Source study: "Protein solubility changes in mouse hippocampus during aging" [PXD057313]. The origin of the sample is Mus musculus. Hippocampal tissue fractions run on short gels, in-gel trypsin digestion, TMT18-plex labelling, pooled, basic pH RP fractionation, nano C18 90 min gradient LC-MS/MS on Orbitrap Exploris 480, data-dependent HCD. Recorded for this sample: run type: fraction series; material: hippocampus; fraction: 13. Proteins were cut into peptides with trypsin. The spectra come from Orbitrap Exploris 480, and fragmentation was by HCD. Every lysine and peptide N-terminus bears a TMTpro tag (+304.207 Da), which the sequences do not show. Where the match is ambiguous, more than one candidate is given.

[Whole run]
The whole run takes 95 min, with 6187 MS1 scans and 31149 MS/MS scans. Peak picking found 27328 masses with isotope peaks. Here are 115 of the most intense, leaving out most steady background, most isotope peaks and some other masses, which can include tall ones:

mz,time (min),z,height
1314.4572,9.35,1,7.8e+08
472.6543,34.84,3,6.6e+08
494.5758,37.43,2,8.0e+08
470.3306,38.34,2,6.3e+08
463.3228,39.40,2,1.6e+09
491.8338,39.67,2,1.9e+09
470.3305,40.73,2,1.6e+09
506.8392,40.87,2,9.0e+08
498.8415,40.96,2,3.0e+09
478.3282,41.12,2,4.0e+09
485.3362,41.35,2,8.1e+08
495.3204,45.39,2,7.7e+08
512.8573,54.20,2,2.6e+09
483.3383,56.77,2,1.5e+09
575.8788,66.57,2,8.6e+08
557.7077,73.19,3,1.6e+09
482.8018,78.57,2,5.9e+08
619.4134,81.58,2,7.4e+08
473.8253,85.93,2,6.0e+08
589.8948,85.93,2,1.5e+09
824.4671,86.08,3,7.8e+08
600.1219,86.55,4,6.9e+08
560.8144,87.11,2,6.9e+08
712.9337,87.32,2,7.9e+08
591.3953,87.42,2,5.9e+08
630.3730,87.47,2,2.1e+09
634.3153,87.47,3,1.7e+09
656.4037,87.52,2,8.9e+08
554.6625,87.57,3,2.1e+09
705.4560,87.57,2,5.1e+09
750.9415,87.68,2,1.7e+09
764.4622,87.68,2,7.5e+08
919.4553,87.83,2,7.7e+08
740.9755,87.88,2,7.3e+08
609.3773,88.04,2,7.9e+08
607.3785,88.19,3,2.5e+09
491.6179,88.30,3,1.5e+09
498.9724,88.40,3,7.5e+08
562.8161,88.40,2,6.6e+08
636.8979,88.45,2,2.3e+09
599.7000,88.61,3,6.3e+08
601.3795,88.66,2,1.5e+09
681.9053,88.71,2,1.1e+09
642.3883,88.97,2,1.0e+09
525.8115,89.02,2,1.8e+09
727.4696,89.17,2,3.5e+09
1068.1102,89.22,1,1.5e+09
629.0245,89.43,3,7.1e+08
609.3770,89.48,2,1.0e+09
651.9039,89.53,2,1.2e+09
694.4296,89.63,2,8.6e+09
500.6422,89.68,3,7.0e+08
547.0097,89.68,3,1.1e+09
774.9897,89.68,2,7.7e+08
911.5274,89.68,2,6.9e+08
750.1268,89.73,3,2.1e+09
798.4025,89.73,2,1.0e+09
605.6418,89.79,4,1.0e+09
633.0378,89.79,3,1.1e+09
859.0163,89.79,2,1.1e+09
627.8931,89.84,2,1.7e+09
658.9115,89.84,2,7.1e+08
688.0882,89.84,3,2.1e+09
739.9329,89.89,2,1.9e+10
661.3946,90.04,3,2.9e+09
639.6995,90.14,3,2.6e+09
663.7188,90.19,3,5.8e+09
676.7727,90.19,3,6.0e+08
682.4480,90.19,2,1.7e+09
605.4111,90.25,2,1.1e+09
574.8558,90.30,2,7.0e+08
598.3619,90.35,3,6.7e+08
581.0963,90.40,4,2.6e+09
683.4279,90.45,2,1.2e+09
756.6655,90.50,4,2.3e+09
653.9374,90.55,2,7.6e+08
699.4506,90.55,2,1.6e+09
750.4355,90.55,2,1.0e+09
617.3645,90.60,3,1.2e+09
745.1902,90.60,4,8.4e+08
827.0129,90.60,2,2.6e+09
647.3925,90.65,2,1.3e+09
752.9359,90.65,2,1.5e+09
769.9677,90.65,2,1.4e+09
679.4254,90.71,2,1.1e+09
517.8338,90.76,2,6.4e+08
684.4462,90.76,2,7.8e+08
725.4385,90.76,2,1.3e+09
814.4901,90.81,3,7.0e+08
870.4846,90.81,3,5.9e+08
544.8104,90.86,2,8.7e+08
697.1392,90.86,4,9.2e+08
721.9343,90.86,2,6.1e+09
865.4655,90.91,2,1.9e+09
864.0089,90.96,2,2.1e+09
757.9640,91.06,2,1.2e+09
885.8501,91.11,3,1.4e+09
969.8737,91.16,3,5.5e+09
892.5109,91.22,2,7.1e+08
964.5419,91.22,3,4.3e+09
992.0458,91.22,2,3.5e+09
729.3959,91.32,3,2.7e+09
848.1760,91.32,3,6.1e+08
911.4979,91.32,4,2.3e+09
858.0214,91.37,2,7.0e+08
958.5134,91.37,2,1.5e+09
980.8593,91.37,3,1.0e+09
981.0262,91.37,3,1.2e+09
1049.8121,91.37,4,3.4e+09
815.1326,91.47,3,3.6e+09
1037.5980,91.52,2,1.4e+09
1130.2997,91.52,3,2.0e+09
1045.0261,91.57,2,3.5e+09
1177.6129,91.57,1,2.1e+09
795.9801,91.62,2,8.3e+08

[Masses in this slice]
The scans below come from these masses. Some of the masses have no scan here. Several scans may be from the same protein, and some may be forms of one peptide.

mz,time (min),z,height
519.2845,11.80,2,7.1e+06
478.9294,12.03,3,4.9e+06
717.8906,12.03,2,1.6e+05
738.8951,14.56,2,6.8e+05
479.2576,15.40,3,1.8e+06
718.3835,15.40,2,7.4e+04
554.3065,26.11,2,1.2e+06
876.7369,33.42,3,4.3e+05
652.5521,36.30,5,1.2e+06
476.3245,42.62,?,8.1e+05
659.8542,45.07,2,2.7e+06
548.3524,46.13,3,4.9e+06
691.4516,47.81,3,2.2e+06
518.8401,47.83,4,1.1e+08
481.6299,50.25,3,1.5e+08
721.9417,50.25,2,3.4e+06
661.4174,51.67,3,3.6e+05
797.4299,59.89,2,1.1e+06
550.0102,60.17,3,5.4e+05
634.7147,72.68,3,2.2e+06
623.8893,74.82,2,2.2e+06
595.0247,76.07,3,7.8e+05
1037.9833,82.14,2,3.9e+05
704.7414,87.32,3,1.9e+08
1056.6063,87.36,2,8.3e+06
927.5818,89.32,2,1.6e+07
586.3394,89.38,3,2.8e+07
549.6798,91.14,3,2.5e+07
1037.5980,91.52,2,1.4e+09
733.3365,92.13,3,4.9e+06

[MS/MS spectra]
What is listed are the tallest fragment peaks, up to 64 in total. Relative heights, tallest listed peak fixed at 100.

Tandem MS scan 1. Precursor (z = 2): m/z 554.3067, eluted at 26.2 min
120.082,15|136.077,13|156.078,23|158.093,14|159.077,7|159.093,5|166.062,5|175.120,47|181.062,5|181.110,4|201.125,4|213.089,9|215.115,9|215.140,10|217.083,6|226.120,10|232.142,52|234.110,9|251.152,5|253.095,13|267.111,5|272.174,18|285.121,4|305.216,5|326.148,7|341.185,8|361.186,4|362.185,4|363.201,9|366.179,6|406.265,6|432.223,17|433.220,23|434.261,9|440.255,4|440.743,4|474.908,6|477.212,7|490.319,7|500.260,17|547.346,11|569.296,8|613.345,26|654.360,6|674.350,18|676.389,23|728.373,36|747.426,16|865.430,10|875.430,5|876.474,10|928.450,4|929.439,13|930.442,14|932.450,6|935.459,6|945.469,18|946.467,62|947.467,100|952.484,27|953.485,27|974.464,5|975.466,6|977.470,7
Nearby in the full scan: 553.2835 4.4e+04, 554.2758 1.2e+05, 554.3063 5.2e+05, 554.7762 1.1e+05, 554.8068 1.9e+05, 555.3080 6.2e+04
Fragment ions:
y1-NH3 158.093
y1 175.120
y2-NH3 215.115
y2 232.142
whole tag 305.216
y3 361.186
a1 406.265
y4 432.223
b1 434.261
b2 547.346
y6 674.350
b3 676.389
b4 747.426
b5 876.474
Best match: ELEAEGR
Probability correct: 99%

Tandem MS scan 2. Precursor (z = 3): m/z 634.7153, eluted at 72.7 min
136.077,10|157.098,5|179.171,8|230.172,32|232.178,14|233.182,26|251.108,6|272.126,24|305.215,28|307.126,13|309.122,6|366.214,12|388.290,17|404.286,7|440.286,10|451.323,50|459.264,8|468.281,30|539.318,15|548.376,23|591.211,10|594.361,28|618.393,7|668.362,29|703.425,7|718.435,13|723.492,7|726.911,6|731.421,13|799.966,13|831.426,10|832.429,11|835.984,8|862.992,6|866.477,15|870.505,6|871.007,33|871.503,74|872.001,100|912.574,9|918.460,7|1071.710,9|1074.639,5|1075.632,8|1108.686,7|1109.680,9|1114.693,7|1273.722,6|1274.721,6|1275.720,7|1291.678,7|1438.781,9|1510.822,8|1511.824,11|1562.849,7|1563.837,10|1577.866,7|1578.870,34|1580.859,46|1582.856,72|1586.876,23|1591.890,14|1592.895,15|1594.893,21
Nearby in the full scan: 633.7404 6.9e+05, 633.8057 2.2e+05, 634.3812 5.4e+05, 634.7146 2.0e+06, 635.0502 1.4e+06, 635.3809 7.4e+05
Fragment ions:
Imm-Y 136.077
whole tag 305.215
a1 440.286
y1 451.323
b1 468.281
b2 539.318
b3 668.362
b4 831.426
b4 iso1 832.429
b5 918.460
y4 1071.710
Best match: YAEYSTKK
Probability correct: 99%

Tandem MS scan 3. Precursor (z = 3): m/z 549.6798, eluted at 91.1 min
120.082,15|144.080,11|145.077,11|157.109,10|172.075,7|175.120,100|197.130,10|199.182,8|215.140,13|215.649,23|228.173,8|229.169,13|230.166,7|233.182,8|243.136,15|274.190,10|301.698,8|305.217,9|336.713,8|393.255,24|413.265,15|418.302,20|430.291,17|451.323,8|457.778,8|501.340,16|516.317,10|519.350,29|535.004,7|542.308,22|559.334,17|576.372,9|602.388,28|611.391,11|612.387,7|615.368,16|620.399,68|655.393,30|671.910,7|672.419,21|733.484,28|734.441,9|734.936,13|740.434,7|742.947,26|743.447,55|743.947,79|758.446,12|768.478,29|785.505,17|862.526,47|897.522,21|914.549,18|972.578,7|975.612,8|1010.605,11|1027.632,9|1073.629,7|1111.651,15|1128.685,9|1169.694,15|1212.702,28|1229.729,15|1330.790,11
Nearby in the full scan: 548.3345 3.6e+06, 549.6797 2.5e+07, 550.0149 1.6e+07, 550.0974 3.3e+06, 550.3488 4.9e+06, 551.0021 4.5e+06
Fragment ions:
y1-H2O 157.109
y1 175.120
internal TL-H2O 197.130
internal TL 215.140
y3²⁺ 215.649
internal LE 243.136
whole tag 305.217
y5²⁺ 336.713
y6²⁺ 393.255
y3-NH3 413.265
b1 418.302
y3 430.291
y7²⁺ 457.778
b2-H2O 501.340
b2 519.350
y4-NH3 542.308
y4 559.334
b3-H2O 602.388
y10²⁺ 615.368
b3 620.399
y5-NH3 655.393
y5 672.419
b4 733.484
y6-NH3 768.478
y6 785.505
b5 862.526
y7-NH3 897.522
y7 914.549
b6 975.612
y8-NH3 1010.605
y8 1027.632
y9-NH3 1111.651
y9 1128.685
y10-NH3 1212.702
y10 1229.729
Best match: LTTLELLEVRR
Probability correct: 99%

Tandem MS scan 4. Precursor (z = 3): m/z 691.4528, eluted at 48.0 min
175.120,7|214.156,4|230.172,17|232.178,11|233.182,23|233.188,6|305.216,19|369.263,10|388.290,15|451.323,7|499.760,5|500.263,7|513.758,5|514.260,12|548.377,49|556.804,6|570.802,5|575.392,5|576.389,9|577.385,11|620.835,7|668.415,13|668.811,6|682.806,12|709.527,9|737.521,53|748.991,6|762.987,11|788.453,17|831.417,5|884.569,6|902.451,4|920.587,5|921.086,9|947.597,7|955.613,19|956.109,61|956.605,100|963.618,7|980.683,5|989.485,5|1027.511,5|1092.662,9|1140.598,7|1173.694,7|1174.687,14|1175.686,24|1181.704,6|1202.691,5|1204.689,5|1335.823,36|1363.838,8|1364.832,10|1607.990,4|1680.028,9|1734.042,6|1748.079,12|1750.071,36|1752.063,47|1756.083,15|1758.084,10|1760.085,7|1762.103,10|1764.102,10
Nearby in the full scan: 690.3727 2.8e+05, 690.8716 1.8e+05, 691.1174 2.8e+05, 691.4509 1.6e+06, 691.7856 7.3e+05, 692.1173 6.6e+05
Fragment ions:
whole tag 305.216
b1²⁺ 369.263
y1 451.323
y2 548.377
y6²⁺ 668.415
a1 709.527
b1 737.521
b5²⁺ 762.987
internal PEEK 788.453
b3 963.618
y3 980.683
b4 1092.662
y6 1335.823
Best match: KPEEKPK
Probability correct: 95%

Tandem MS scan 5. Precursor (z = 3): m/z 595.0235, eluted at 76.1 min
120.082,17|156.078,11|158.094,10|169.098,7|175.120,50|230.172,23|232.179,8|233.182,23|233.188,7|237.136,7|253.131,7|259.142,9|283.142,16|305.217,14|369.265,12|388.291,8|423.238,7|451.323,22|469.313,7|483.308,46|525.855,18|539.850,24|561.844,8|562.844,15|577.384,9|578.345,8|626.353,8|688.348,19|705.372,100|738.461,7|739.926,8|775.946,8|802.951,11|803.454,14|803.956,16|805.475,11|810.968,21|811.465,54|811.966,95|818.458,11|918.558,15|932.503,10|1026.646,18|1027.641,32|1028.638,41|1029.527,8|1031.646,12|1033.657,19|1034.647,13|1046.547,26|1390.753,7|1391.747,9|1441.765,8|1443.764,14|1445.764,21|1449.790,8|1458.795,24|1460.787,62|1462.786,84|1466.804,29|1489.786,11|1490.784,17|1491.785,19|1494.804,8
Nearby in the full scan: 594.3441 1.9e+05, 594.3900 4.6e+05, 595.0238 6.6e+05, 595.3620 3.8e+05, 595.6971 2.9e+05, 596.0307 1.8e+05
Fragment ions:
Imm-F 120.082
y1-NH3 158.094
y1 175.120
y2-NH3 259.142
internal PAN 283.142
whole tag 305.217
b1²⁺ 369.265
y3 423.238
b3²⁺ 483.308
b4²⁺ 539.850
y6-NH3 688.348
y6 705.372
y7 818.458
y8 932.503
y9-NH3 1029.527
y9 1046.547
Best match: KNNIPANFTR
Probability correct: 99%

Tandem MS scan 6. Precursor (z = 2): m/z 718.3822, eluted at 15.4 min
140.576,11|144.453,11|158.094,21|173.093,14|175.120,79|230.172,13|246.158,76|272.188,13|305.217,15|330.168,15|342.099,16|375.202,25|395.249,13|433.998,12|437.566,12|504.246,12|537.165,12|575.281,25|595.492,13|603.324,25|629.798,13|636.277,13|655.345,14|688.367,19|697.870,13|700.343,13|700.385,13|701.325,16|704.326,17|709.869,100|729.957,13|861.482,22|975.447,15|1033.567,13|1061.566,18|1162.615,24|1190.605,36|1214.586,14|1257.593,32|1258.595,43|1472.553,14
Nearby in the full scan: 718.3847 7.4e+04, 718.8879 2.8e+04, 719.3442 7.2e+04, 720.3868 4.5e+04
Fragment ions:
y1-NH3 158.094
y1 175.120
y2 246.158
whole tag 305.217
y3 375.202
y4 504.246
y5 575.281
y6 704.326
precursor-NH3²⁺ 709.869
b5 861.482
y9 975.447
a7 1033.567
b7 1061.566
a8 1162.615
b8 1190.605
Best match: RAAEEAEEAR
Probability correct: 99%

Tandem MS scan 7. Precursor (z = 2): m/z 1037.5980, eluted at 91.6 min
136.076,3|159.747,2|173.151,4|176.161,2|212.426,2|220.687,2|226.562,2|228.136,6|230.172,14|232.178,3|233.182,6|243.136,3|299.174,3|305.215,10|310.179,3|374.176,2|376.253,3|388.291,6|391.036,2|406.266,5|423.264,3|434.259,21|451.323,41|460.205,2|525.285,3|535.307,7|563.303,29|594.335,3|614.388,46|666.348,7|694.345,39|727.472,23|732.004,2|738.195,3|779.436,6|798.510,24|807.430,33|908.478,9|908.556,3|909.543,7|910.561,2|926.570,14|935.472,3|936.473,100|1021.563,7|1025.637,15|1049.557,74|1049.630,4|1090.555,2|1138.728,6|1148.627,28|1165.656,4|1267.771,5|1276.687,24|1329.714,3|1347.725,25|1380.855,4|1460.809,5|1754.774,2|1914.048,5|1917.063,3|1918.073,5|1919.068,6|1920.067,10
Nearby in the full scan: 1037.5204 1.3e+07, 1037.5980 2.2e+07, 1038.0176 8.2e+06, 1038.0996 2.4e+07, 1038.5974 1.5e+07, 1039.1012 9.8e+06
Fragment ions:
Imm-Y 136.076
internal VQ 228.136
internal LE 243.136
internal VQA 299.174
whole tag 305.215
internal EML 374.176
a1 406.266
b1 434.259
y1 451.323
a2 535.307
b2 563.303
y2 614.388
a3 666.348
b3 694.345
y3 727.472
a4 779.436
y4 798.510
b4 807.430
a5 908.478
y5-NH3 909.543
y5 926.570
b5 936.473
a6 1021.563
y6 1025.637
b6 1049.557
y7 1138.728
b7 1148.627
y8 1267.771
b8 1276.687
b9-H2O 1329.714
b9 1347.725
y9 1380.855
b10 1460.809
Best match: EEMLEIVQAIYK
Probability correct: 99%

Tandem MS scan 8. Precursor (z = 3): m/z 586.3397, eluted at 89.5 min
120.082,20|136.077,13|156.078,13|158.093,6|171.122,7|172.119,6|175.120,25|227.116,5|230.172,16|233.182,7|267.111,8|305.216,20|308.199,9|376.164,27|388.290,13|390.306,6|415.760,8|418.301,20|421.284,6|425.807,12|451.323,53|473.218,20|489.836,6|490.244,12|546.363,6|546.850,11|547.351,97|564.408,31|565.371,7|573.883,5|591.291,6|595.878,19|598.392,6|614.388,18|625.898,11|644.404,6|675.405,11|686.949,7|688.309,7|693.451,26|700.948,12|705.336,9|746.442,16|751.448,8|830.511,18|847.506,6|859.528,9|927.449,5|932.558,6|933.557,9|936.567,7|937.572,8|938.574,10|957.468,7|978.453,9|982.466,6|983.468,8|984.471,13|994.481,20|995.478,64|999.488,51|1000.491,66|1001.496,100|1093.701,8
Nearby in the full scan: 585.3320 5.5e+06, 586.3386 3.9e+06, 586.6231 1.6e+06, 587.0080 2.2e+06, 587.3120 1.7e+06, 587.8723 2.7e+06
Fragment ions:
Imm-Y 136.077
whole tag 305.216
a1 390.306
b1 418.301
y1 451.323
b2 546.363
y2 614.388
b3 675.405
b4 746.442
y3 751.448
b5 859.528
Best match: LQEALM(ox)HYK
Probability correct: 90%

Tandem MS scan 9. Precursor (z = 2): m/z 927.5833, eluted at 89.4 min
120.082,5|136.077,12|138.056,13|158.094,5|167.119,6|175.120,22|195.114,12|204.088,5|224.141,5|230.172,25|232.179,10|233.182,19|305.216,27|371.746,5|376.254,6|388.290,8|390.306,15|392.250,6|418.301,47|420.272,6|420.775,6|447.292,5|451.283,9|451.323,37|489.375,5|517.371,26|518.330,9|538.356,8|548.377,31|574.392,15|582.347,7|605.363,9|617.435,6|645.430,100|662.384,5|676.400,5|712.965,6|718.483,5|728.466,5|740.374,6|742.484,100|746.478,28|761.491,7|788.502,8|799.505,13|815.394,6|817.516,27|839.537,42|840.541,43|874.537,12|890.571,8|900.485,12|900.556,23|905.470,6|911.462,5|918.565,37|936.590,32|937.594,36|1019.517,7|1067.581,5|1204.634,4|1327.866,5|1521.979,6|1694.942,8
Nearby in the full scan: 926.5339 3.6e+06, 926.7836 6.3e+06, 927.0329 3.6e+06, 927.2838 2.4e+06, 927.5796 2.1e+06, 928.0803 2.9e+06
Fragment ions:
internal PP-CO 167.119
internal PP 195.114
whole tag 305.216
a1 390.306
b1 418.301
y1 451.323
a2 489.375
b2 517.371
y2 548.377
b3 574.392
y9²⁺ 605.363
a4 617.435
b4 645.430
a5 718.483
b5-H2O 728.466
y4 742.484
b5 746.478
b6-H2O 799.505
b6 817.516
y5 839.537
y5 iso1 840.541
a7 890.571
b7-H2O 900.556
b7 918.565
y6 936.590
y6 iso1 937.594
Best match: LVGATATPPPPPK
Probability correct: 90%

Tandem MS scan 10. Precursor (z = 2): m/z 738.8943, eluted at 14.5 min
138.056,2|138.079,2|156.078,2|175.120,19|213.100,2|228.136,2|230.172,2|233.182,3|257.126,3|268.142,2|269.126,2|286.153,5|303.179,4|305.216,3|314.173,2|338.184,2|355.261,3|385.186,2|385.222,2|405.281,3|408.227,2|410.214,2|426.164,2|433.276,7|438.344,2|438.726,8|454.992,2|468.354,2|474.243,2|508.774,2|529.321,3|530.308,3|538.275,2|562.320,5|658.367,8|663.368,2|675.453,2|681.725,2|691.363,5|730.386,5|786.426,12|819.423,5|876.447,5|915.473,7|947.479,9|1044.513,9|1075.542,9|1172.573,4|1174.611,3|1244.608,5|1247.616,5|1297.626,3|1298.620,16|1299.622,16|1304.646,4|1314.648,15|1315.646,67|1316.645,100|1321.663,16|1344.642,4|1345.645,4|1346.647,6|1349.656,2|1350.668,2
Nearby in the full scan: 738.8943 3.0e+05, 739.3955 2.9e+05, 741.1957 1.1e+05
Fragment ions:
y1 175.120
internal QGA 257.126
y2-NH3 286.153
y2 303.179
whole tag 305.216
internal QGAQ 385.186
y3-NH3 385.222
a1 405.281
b1 433.276
y4 530.308
b2 562.320
y6 658.367
a3 663.368
b3 691.363
precursor-NH3²⁺ 730.386
y7 786.426
b4 819.423
b5 876.447
y8 915.473
b6 947.479
y9 1044.513
b7 1075.542
b8 1174.611
Best match: QEEQGAQVQR
Probability correct: 99%

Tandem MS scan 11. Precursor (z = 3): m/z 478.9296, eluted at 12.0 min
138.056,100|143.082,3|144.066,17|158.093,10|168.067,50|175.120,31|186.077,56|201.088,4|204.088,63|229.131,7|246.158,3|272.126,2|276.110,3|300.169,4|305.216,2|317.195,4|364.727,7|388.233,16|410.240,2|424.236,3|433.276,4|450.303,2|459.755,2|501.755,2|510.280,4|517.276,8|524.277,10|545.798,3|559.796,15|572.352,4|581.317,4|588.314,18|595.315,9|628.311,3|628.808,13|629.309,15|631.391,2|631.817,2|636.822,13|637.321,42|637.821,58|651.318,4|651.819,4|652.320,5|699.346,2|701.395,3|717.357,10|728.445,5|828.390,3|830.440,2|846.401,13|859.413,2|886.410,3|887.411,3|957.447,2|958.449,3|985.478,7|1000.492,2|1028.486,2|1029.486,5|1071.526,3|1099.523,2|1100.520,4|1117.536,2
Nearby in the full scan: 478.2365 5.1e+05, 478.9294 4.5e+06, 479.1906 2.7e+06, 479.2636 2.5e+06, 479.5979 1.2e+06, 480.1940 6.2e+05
Fragment ions:
y1-NH3 158.093
y1 175.120
y2-NH3 229.131
y2 246.158
internal AEA 272.126
y3-NH3 300.169
whole tag 305.216
y3 317.195
y4 388.233
b4²⁺ 424.236
b1 433.276
b5²⁺ 459.755
y9²⁺ 501.755
y5 517.276
b6²⁺ 524.277
b7²⁺ 559.796
b2-NH3 572.352
y6 588.314
b8²⁺ 595.315
y7-H2O 699.346
b3-NH3 701.395
y7 717.357
y8-H2O 828.390
b4-NH3 830.440
y8 846.401
y9-NH3 985.478
Best match: QREEAEAAAR
Probability correct: 99%

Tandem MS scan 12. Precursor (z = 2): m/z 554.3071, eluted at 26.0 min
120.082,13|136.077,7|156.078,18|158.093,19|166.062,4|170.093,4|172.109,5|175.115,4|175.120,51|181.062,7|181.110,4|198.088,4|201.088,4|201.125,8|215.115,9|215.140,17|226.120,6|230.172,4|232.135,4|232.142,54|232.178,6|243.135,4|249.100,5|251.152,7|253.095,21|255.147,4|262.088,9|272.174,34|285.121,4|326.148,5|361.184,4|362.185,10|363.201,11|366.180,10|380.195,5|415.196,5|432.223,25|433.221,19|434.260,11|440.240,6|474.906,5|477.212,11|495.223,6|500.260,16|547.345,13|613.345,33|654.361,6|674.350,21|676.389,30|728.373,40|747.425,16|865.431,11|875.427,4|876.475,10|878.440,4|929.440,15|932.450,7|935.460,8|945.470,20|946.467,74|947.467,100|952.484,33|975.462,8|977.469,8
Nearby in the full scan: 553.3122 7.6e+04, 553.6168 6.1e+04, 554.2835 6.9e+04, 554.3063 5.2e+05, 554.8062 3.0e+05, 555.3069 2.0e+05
Same precursor as scan 1 and at about the same time. The peaks in common include that scan's b3, b4, b5, y1, y2, y3, y4 and y6.
Fragment ions:
y1-NH3 158.093
y1 175.120
y2-NH3 215.115
y2 232.142
y3 361.184
y4-NH3 415.196
y4 432.223
b1 434.260
b2 547.345
y6 674.350
b3 676.389
b4 747.425
b5 876.475
Best match: ELEAEGR
Probability correct: 99%

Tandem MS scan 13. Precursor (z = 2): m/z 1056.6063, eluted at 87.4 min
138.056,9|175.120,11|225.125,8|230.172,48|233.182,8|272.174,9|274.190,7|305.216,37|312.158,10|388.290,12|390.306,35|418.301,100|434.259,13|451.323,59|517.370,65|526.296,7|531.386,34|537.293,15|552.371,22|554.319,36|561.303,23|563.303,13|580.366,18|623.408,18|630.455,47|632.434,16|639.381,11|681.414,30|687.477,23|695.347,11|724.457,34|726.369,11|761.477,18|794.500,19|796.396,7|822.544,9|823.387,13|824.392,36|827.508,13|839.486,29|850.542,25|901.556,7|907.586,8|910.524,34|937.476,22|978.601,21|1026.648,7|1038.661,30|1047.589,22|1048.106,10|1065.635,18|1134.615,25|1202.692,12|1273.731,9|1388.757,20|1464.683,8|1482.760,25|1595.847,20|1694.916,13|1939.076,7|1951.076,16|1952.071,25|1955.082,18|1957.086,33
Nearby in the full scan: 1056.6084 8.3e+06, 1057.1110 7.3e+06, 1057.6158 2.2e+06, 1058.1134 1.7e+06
Fragment ions:
whole tag 305.216
a1 390.306
b1 418.301
y1 451.323
b2 517.370
y2 552.371
y3 623.408
b3 630.455
b4 687.477
y4 724.457
a5 822.544
y5 839.486
b5 850.542
y6 910.524
b6 978.601
y7 1047.589
b7 1065.635
y8 1134.615
b8 1202.692
b9 1273.731
b10 1388.757
y11 1482.760
y12 1595.847
y13 1694.916
Best match: IVIGYQSHADTATK
Probability correct: 99%

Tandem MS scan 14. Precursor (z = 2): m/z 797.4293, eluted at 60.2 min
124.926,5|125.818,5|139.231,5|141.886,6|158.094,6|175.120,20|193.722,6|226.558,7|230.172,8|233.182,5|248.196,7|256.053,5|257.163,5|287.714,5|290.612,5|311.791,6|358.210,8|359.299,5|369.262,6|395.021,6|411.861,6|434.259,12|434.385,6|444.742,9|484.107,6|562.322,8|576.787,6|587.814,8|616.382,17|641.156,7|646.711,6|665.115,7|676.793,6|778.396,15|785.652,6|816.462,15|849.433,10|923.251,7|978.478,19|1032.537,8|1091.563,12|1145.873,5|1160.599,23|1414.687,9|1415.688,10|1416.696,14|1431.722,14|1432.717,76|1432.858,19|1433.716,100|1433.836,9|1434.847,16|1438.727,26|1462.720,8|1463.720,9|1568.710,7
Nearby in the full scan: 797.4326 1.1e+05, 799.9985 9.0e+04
Fragment ions:
y1-NH3 158.094
y1 175.120
y2-NH3 257.163
y3-NH3 358.210
b1 434.259
b2 562.322
y5 616.382
b4 778.396
y7 816.462
b5 849.433
b6 978.478
y9 1032.537
b7 1091.563
y10 1160.599
Best match: EQSEAELQTVR
Probability correct: 99%

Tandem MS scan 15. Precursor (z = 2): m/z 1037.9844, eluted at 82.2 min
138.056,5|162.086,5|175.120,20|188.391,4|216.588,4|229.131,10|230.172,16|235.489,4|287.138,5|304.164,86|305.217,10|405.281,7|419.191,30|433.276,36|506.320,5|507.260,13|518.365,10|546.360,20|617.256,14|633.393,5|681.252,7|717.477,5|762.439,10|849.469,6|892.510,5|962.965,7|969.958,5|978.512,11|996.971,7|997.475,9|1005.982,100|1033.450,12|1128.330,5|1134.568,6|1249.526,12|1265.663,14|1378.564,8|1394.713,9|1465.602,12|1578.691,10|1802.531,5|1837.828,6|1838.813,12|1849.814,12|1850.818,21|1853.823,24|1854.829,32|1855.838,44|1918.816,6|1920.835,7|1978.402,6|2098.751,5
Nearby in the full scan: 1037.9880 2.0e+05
Fragment ions:
y1 175.120
y2-NH3 287.138
y2 304.164
whole tag 305.217
a1 405.281
y3 419.191
b1 433.276
a2 518.365
b2 546.360
y5-CH4SO 617.256
b3 633.393
y5 681.252
b4 762.439
b5 849.469
b6 978.512
precursor-CH4SO²⁺ 1005.982
y9-CH4SO 1033.450
b8-H2O 1134.568
y11-CH4SO 1249.526
b9 1265.663
y12-CH4SO 1378.564
b10 1394.713
y13-CH4SO 1465.602
y14-CH4SO 1578.691
Best match: QLSESESSLEM(ox)DDER
Probability correct: 99%

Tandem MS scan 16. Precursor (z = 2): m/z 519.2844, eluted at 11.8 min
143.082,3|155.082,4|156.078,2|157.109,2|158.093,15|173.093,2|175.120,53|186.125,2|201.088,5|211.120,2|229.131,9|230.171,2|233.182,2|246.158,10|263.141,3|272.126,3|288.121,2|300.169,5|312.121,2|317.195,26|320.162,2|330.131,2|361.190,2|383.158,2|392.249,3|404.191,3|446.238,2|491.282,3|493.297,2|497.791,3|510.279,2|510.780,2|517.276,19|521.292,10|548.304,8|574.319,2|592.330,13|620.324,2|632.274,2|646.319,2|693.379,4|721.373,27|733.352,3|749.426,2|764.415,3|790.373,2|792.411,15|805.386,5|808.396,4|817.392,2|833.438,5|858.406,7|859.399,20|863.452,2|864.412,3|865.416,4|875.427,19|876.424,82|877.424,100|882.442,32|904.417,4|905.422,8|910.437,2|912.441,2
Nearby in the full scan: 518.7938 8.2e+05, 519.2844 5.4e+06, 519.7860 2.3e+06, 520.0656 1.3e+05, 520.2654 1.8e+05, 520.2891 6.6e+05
Fragment ions:
y1-H2O 157.109
y1-NH3 158.093
y1 175.120
y2-NH3 229.131
y2 246.158
internal AEA 272.126
y3-NH3 300.169
internal EAE-H2O 312.121
y3 317.195
internal EAE 330.131
b1 392.249
y4 446.238
a2 493.297
precursor-H2O²⁺ 510.279
y5 517.276
b2 521.292
b3-H2O 574.319
b3 592.330
y6 646.319
a4 693.379
b4 721.373
a5 764.415
b5 792.411
b6 863.452
Best match: SEAEAAR
Probability correct: 99%

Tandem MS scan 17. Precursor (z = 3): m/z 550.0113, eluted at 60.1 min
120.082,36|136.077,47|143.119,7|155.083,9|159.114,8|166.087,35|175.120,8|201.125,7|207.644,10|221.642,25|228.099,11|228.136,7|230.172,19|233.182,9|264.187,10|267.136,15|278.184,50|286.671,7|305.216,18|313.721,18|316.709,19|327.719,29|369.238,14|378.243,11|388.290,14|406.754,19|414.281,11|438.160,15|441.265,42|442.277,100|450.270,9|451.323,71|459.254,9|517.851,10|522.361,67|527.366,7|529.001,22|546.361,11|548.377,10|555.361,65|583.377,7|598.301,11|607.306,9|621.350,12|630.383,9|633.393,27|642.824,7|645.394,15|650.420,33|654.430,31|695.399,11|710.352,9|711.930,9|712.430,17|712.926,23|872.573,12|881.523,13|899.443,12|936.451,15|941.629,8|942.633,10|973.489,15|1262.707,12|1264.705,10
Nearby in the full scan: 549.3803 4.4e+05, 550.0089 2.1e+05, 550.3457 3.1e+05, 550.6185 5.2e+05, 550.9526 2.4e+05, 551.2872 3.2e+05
Fragment ions:
internal VT 201.125
b1²⁺ 221.642
internal VQ 228.136
b2²⁺ 278.184
whole tag 305.216
b3²⁺ 327.719
b4-H2O²⁺ 369.238
b4²⁺ 378.243
b5²⁺ 406.754
a1 414.281
b6-H2O²⁺ 441.265
b1 442.277
b6²⁺ 450.270
y1 451.323
y2 522.361
a2 527.366
b2 555.361
y3-NH3 633.393
y3 650.420
b3 654.430
b6-H2O 881.523
Best match: HLVTGSVQAK
Probability correct: 99%

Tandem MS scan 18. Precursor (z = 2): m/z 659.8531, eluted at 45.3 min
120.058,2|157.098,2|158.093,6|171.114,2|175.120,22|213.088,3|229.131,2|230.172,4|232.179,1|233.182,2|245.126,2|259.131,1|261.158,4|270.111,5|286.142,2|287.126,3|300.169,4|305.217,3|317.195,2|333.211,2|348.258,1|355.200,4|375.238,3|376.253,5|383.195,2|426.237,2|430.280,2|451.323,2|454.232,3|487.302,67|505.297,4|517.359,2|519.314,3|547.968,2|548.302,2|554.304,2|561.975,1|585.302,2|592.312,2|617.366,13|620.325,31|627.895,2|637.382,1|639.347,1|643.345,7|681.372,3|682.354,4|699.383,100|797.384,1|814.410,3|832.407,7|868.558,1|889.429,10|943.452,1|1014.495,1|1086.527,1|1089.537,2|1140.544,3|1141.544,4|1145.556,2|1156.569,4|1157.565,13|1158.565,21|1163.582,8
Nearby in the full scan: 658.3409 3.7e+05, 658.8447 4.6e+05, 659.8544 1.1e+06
Fragment ions:
y1-NH3 158.093
internal GL 171.114
y1 175.120
internal DP 213.088
y2-NH3 229.131
internal PDG 270.111
internal DGL 286.142
y3-NH3 300.169
whole tag 305.217
y3 317.195
a1 348.258
b1 376.253
internal PDGL 383.195
y4 430.280
internal PDGLA 454.232
y5 487.302
b2 505.297
y6-NH3 585.302
b3 620.325
y7-H2O 681.372
y7-NH3 682.354
y7 699.383
y8-NH3 797.384
y8 814.410
b5 832.407
b6 889.429
y9 943.452
Best match: AEDPDGLAAR
Probability correct: 99%

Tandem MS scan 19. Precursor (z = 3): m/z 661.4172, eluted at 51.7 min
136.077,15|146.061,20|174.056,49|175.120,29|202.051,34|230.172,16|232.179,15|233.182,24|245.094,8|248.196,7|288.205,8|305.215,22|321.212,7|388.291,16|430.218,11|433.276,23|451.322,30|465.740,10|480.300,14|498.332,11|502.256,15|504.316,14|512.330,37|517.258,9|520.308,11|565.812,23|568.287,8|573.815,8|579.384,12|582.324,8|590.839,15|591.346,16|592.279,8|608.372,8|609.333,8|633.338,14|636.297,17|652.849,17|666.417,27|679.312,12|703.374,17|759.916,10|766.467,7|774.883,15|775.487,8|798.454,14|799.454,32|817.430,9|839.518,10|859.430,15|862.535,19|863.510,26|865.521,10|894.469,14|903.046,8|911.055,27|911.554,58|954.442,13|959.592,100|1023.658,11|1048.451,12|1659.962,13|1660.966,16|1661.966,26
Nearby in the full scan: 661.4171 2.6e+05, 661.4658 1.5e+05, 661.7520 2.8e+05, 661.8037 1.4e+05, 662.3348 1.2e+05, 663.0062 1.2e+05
Fragment ions:
whole tag 305.215
b1 433.276
y1 451.322
y6²⁺ 480.300
b2 504.316
b4²⁺ 512.330
y2 579.384
b3 591.346
y3 666.417
b9²⁺ 766.467
y9²⁺ 775.487
y5 862.535
y6 959.592
b4 1023.658
Best match: QASKPPVSQK
Probability correct: 99%

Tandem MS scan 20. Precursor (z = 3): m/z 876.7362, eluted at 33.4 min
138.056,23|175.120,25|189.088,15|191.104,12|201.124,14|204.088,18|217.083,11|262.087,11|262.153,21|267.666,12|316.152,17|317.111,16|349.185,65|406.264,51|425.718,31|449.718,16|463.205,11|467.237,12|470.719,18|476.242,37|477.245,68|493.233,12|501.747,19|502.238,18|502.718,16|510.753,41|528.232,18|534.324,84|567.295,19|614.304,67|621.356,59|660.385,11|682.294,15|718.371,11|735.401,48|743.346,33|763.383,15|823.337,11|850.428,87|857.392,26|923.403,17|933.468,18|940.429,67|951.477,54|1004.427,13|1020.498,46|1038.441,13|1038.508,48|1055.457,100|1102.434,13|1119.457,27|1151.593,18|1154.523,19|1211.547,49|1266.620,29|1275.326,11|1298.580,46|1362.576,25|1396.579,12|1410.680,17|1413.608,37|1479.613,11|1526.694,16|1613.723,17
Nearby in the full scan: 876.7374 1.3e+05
Fragment ions:
y1 175.120
internal TS 189.088
internal SL 201.124
internal DT 217.083
internal M(ox)N 262.087
y2 262.153
internal SLD 316.152
internal SND 317.111
y3 349.185
b1 406.264
y8-CH4SO²⁺ 470.719
y4 477.245
y8²⁺ 502.718
b2 534.324
y5 614.304
b3 621.356
b4-NH3 718.371
b4 735.401
y6 743.346
b5 850.428
y7 857.392
b6-H2O 933.468
y8-CH4SO 940.429
b6 951.477
y8 1004.427
b7-H2O 1020.498
b7 1038.508
y9-CH4SO 1055.457
y9-NH3 1102.434
y9 1119.457
b8 1151.593
y10-CH4SO 1154.523
y11-CH4SO 1211.547
b9 1266.620
y12-CH4SO 1298.580
y12 1362.576
b11 1410.680
y13-CH4SO 1413.608
y14-CH4SO 1526.694
y15-CH4SO 1613.723
Best match: TQSNDTSLDSGVDM(ox)NEHQSSR
Probability correct: 99%

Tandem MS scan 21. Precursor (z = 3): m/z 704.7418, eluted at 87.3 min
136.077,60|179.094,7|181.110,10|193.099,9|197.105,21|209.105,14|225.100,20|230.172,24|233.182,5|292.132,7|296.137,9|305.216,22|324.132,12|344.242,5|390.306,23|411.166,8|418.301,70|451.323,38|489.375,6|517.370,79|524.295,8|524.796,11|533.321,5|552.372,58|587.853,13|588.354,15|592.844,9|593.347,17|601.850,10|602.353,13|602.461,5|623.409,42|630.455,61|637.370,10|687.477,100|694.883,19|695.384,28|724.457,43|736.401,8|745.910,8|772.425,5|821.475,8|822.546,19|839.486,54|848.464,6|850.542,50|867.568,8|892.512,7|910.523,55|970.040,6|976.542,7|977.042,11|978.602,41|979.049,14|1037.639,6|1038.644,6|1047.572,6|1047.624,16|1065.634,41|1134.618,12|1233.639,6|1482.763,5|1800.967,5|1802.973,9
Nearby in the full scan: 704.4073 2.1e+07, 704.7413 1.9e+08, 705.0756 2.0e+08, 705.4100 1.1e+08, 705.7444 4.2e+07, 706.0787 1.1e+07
Same neutral mass as scan 13, at another charge and at about the same time. The peaks in common include scan 13's y1, y2, y3, y4, y5, y6, y8 and y11.
Fragment ions:
Imm-Y 136.077
internal HA-CO 181.110
internal SH-CO 197.105
internal HA 209.105
internal SH 225.100
internal YQ 292.132
internal SHA 296.137
whole tag 305.216
internal HAD 324.132
a1 390.306
internal SHAD 411.166
b1 418.301
y1 451.323
a2 489.375
b2 517.370
y7²⁺ 524.295
y2 552.372
b8-H2O²⁺ 592.844
b8²⁺ 601.850
b8²⁺ iso1 602.353
a3 602.461
y3 623.409
b3 630.455
b9²⁺ 637.370
b4 687.477
b10²⁺ 694.883
b10²⁺ iso1 695.384
y4 724.457
b11-H2O²⁺ 736.401
y5-H2O 821.475
a5 822.546
y5 839.486
b5 850.542
y6-H2O 892.512
y6 910.523
b6 978.602
a7 1037.639
a7 iso1 1038.644
b7-H2O 1047.624
b7 1065.634
y8 1134.618
y11 1482.763
Best match: IVIGYQSHADTATK
Probability correct: 99%

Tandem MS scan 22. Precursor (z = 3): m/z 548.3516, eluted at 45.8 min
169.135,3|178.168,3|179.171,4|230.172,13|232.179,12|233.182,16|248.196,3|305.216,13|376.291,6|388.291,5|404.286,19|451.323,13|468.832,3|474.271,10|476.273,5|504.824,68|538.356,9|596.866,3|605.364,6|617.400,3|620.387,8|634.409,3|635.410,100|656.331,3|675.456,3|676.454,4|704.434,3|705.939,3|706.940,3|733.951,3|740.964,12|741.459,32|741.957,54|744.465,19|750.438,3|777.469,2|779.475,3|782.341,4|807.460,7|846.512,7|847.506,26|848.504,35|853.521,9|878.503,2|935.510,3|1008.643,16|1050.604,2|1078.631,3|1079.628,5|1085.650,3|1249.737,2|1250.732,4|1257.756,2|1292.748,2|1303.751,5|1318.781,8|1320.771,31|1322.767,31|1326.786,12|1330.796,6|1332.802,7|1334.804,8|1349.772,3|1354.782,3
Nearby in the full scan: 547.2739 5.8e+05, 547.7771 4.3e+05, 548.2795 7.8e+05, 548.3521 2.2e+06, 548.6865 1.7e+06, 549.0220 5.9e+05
Fragment ions:
whole tag 305.216
a1 376.291
b1 404.286
y1 451.323
b4²⁺ 504.824
y2 538.356
b6²⁺ 596.866
internal KGD 605.364
y3-H2O 617.400
y6²⁺ 620.387
y3 635.410
y4 750.438
y5 807.460
b4 1008.643
Best match: VKGDPSK
Probability correct: 99%

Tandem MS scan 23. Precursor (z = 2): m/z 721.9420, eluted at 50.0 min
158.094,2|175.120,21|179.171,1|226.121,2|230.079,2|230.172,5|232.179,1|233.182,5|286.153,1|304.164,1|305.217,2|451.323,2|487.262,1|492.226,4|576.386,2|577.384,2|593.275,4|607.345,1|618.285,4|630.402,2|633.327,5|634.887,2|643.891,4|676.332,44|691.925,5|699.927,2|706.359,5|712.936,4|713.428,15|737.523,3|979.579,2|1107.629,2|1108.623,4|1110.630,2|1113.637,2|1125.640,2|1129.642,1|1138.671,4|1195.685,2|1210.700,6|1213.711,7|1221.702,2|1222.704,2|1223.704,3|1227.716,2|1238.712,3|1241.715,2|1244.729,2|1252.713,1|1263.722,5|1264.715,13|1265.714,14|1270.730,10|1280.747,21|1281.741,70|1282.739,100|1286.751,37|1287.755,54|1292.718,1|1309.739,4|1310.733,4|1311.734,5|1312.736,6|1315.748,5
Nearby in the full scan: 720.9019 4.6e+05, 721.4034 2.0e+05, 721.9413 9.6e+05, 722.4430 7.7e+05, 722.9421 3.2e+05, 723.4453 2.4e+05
Fragment ions:
y1-NH3 158.094
y1 175.120
y2-H2O 286.153
y2 304.164
whole tag 305.217
y4 492.226
y5 593.275
b6²⁺ 634.887
y6 706.359
precursor-H2O²⁺ 712.936
precursor-NH3²⁺ 713.428
b1 737.523
Best match: KLTGMER
Probability correct: 90%

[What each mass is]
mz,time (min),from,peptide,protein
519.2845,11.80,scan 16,SEAEAAR,Plec
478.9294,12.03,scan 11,QREEAEAAAR,Nefh
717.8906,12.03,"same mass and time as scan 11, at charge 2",QREEAEAAAR,Nefh
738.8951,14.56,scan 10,QEEQGAQVQR,Calcoco1
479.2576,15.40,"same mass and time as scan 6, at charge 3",RAAEEAEEAR,Plec
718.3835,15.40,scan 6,RAAEEAEEAR,Plec
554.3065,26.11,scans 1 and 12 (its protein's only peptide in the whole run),ELEAEGR,Ift172 (rests on one peptide)
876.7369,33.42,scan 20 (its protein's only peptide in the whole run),TQSNDTSLDSGVDM(ox)NEHQSSR,Fam171b (rests on one peptide)
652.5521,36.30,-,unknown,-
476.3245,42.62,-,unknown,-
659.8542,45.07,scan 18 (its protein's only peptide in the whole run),AEDPDGLAAR,Kank3 (rests on one peptide)
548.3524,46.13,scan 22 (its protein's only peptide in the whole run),VKGDPSK,Sltm (rests on one peptide)
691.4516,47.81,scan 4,KPEEKPK,Nefh (or a close relative)
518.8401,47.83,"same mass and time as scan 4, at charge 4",KPEEKPK,Nefh (or a close relative)
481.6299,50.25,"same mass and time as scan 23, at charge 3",KLTGMER,Sptbn1
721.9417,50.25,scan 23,KLTGMER,Sptbn1
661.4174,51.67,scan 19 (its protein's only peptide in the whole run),QASKPPVSQK,Atad2 (rests on one peptide)
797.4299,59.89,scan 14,EQSEAELQTVR,Calcoco1
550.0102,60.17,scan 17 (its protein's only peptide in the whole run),HLVTGSVQAK,Vcpkmt (rests on one peptide)
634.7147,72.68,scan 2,YAEYSTKK,Dgkb
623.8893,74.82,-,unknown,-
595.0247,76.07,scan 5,KNNIPANFTR,Fyttd1
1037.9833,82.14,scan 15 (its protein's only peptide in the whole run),QLSESESSLEM(ox)DDER,Ccdc6 (rests on one peptide)
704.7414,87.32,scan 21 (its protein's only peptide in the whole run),IVIGYQSHADTATK,Eif4e (rests on one peptide)
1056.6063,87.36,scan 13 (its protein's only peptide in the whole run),IVIGYQSHADTATK,Eif4e (rests on one peptide)
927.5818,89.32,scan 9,LVGATATPPPPPK,Fyttd1
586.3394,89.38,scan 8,LQEALM(ox)HYK,Ogt
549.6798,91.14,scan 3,LTTLELLEVRR,Sptbn1
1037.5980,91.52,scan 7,EEMLEIVQAIYK,Hpca
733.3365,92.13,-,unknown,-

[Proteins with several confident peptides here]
- Scans 3 and 23: 2 peptides of Spectrin beta chain, non-erythrocytic 1 (Sptbn1, Q62261). These scans cover residues 997-1003 and 2079-2089 of its 2363 residues.
- Scans 4 and 11: 2 peptides of Neurofilament heavy polypeptide (Nefh, P19246). These scans cover residues 189-198 and 1033-1039 of its 1090 residues. 1 of the peptides could also come from a close relative.
- Scans 5 and 9: 2 peptides of UAP56-interacting factor (Fyttd1, Q91Z49). These scans cover residues 8-20 and 165-174 of its 317 residues.
- Scans 6 and 16: 2 peptides of Plectin (Plec, Q9QXS1). These scans cover residues 2226-2242 of its 4691 residues.
- Scans 10 and 14: 2 peptides of Calcium-binding and coiled-coil domain-containing protein 1 (Calcoco1, Q8CGU1). These scans cover residues 280-290 and 307-316 of its 691 residues.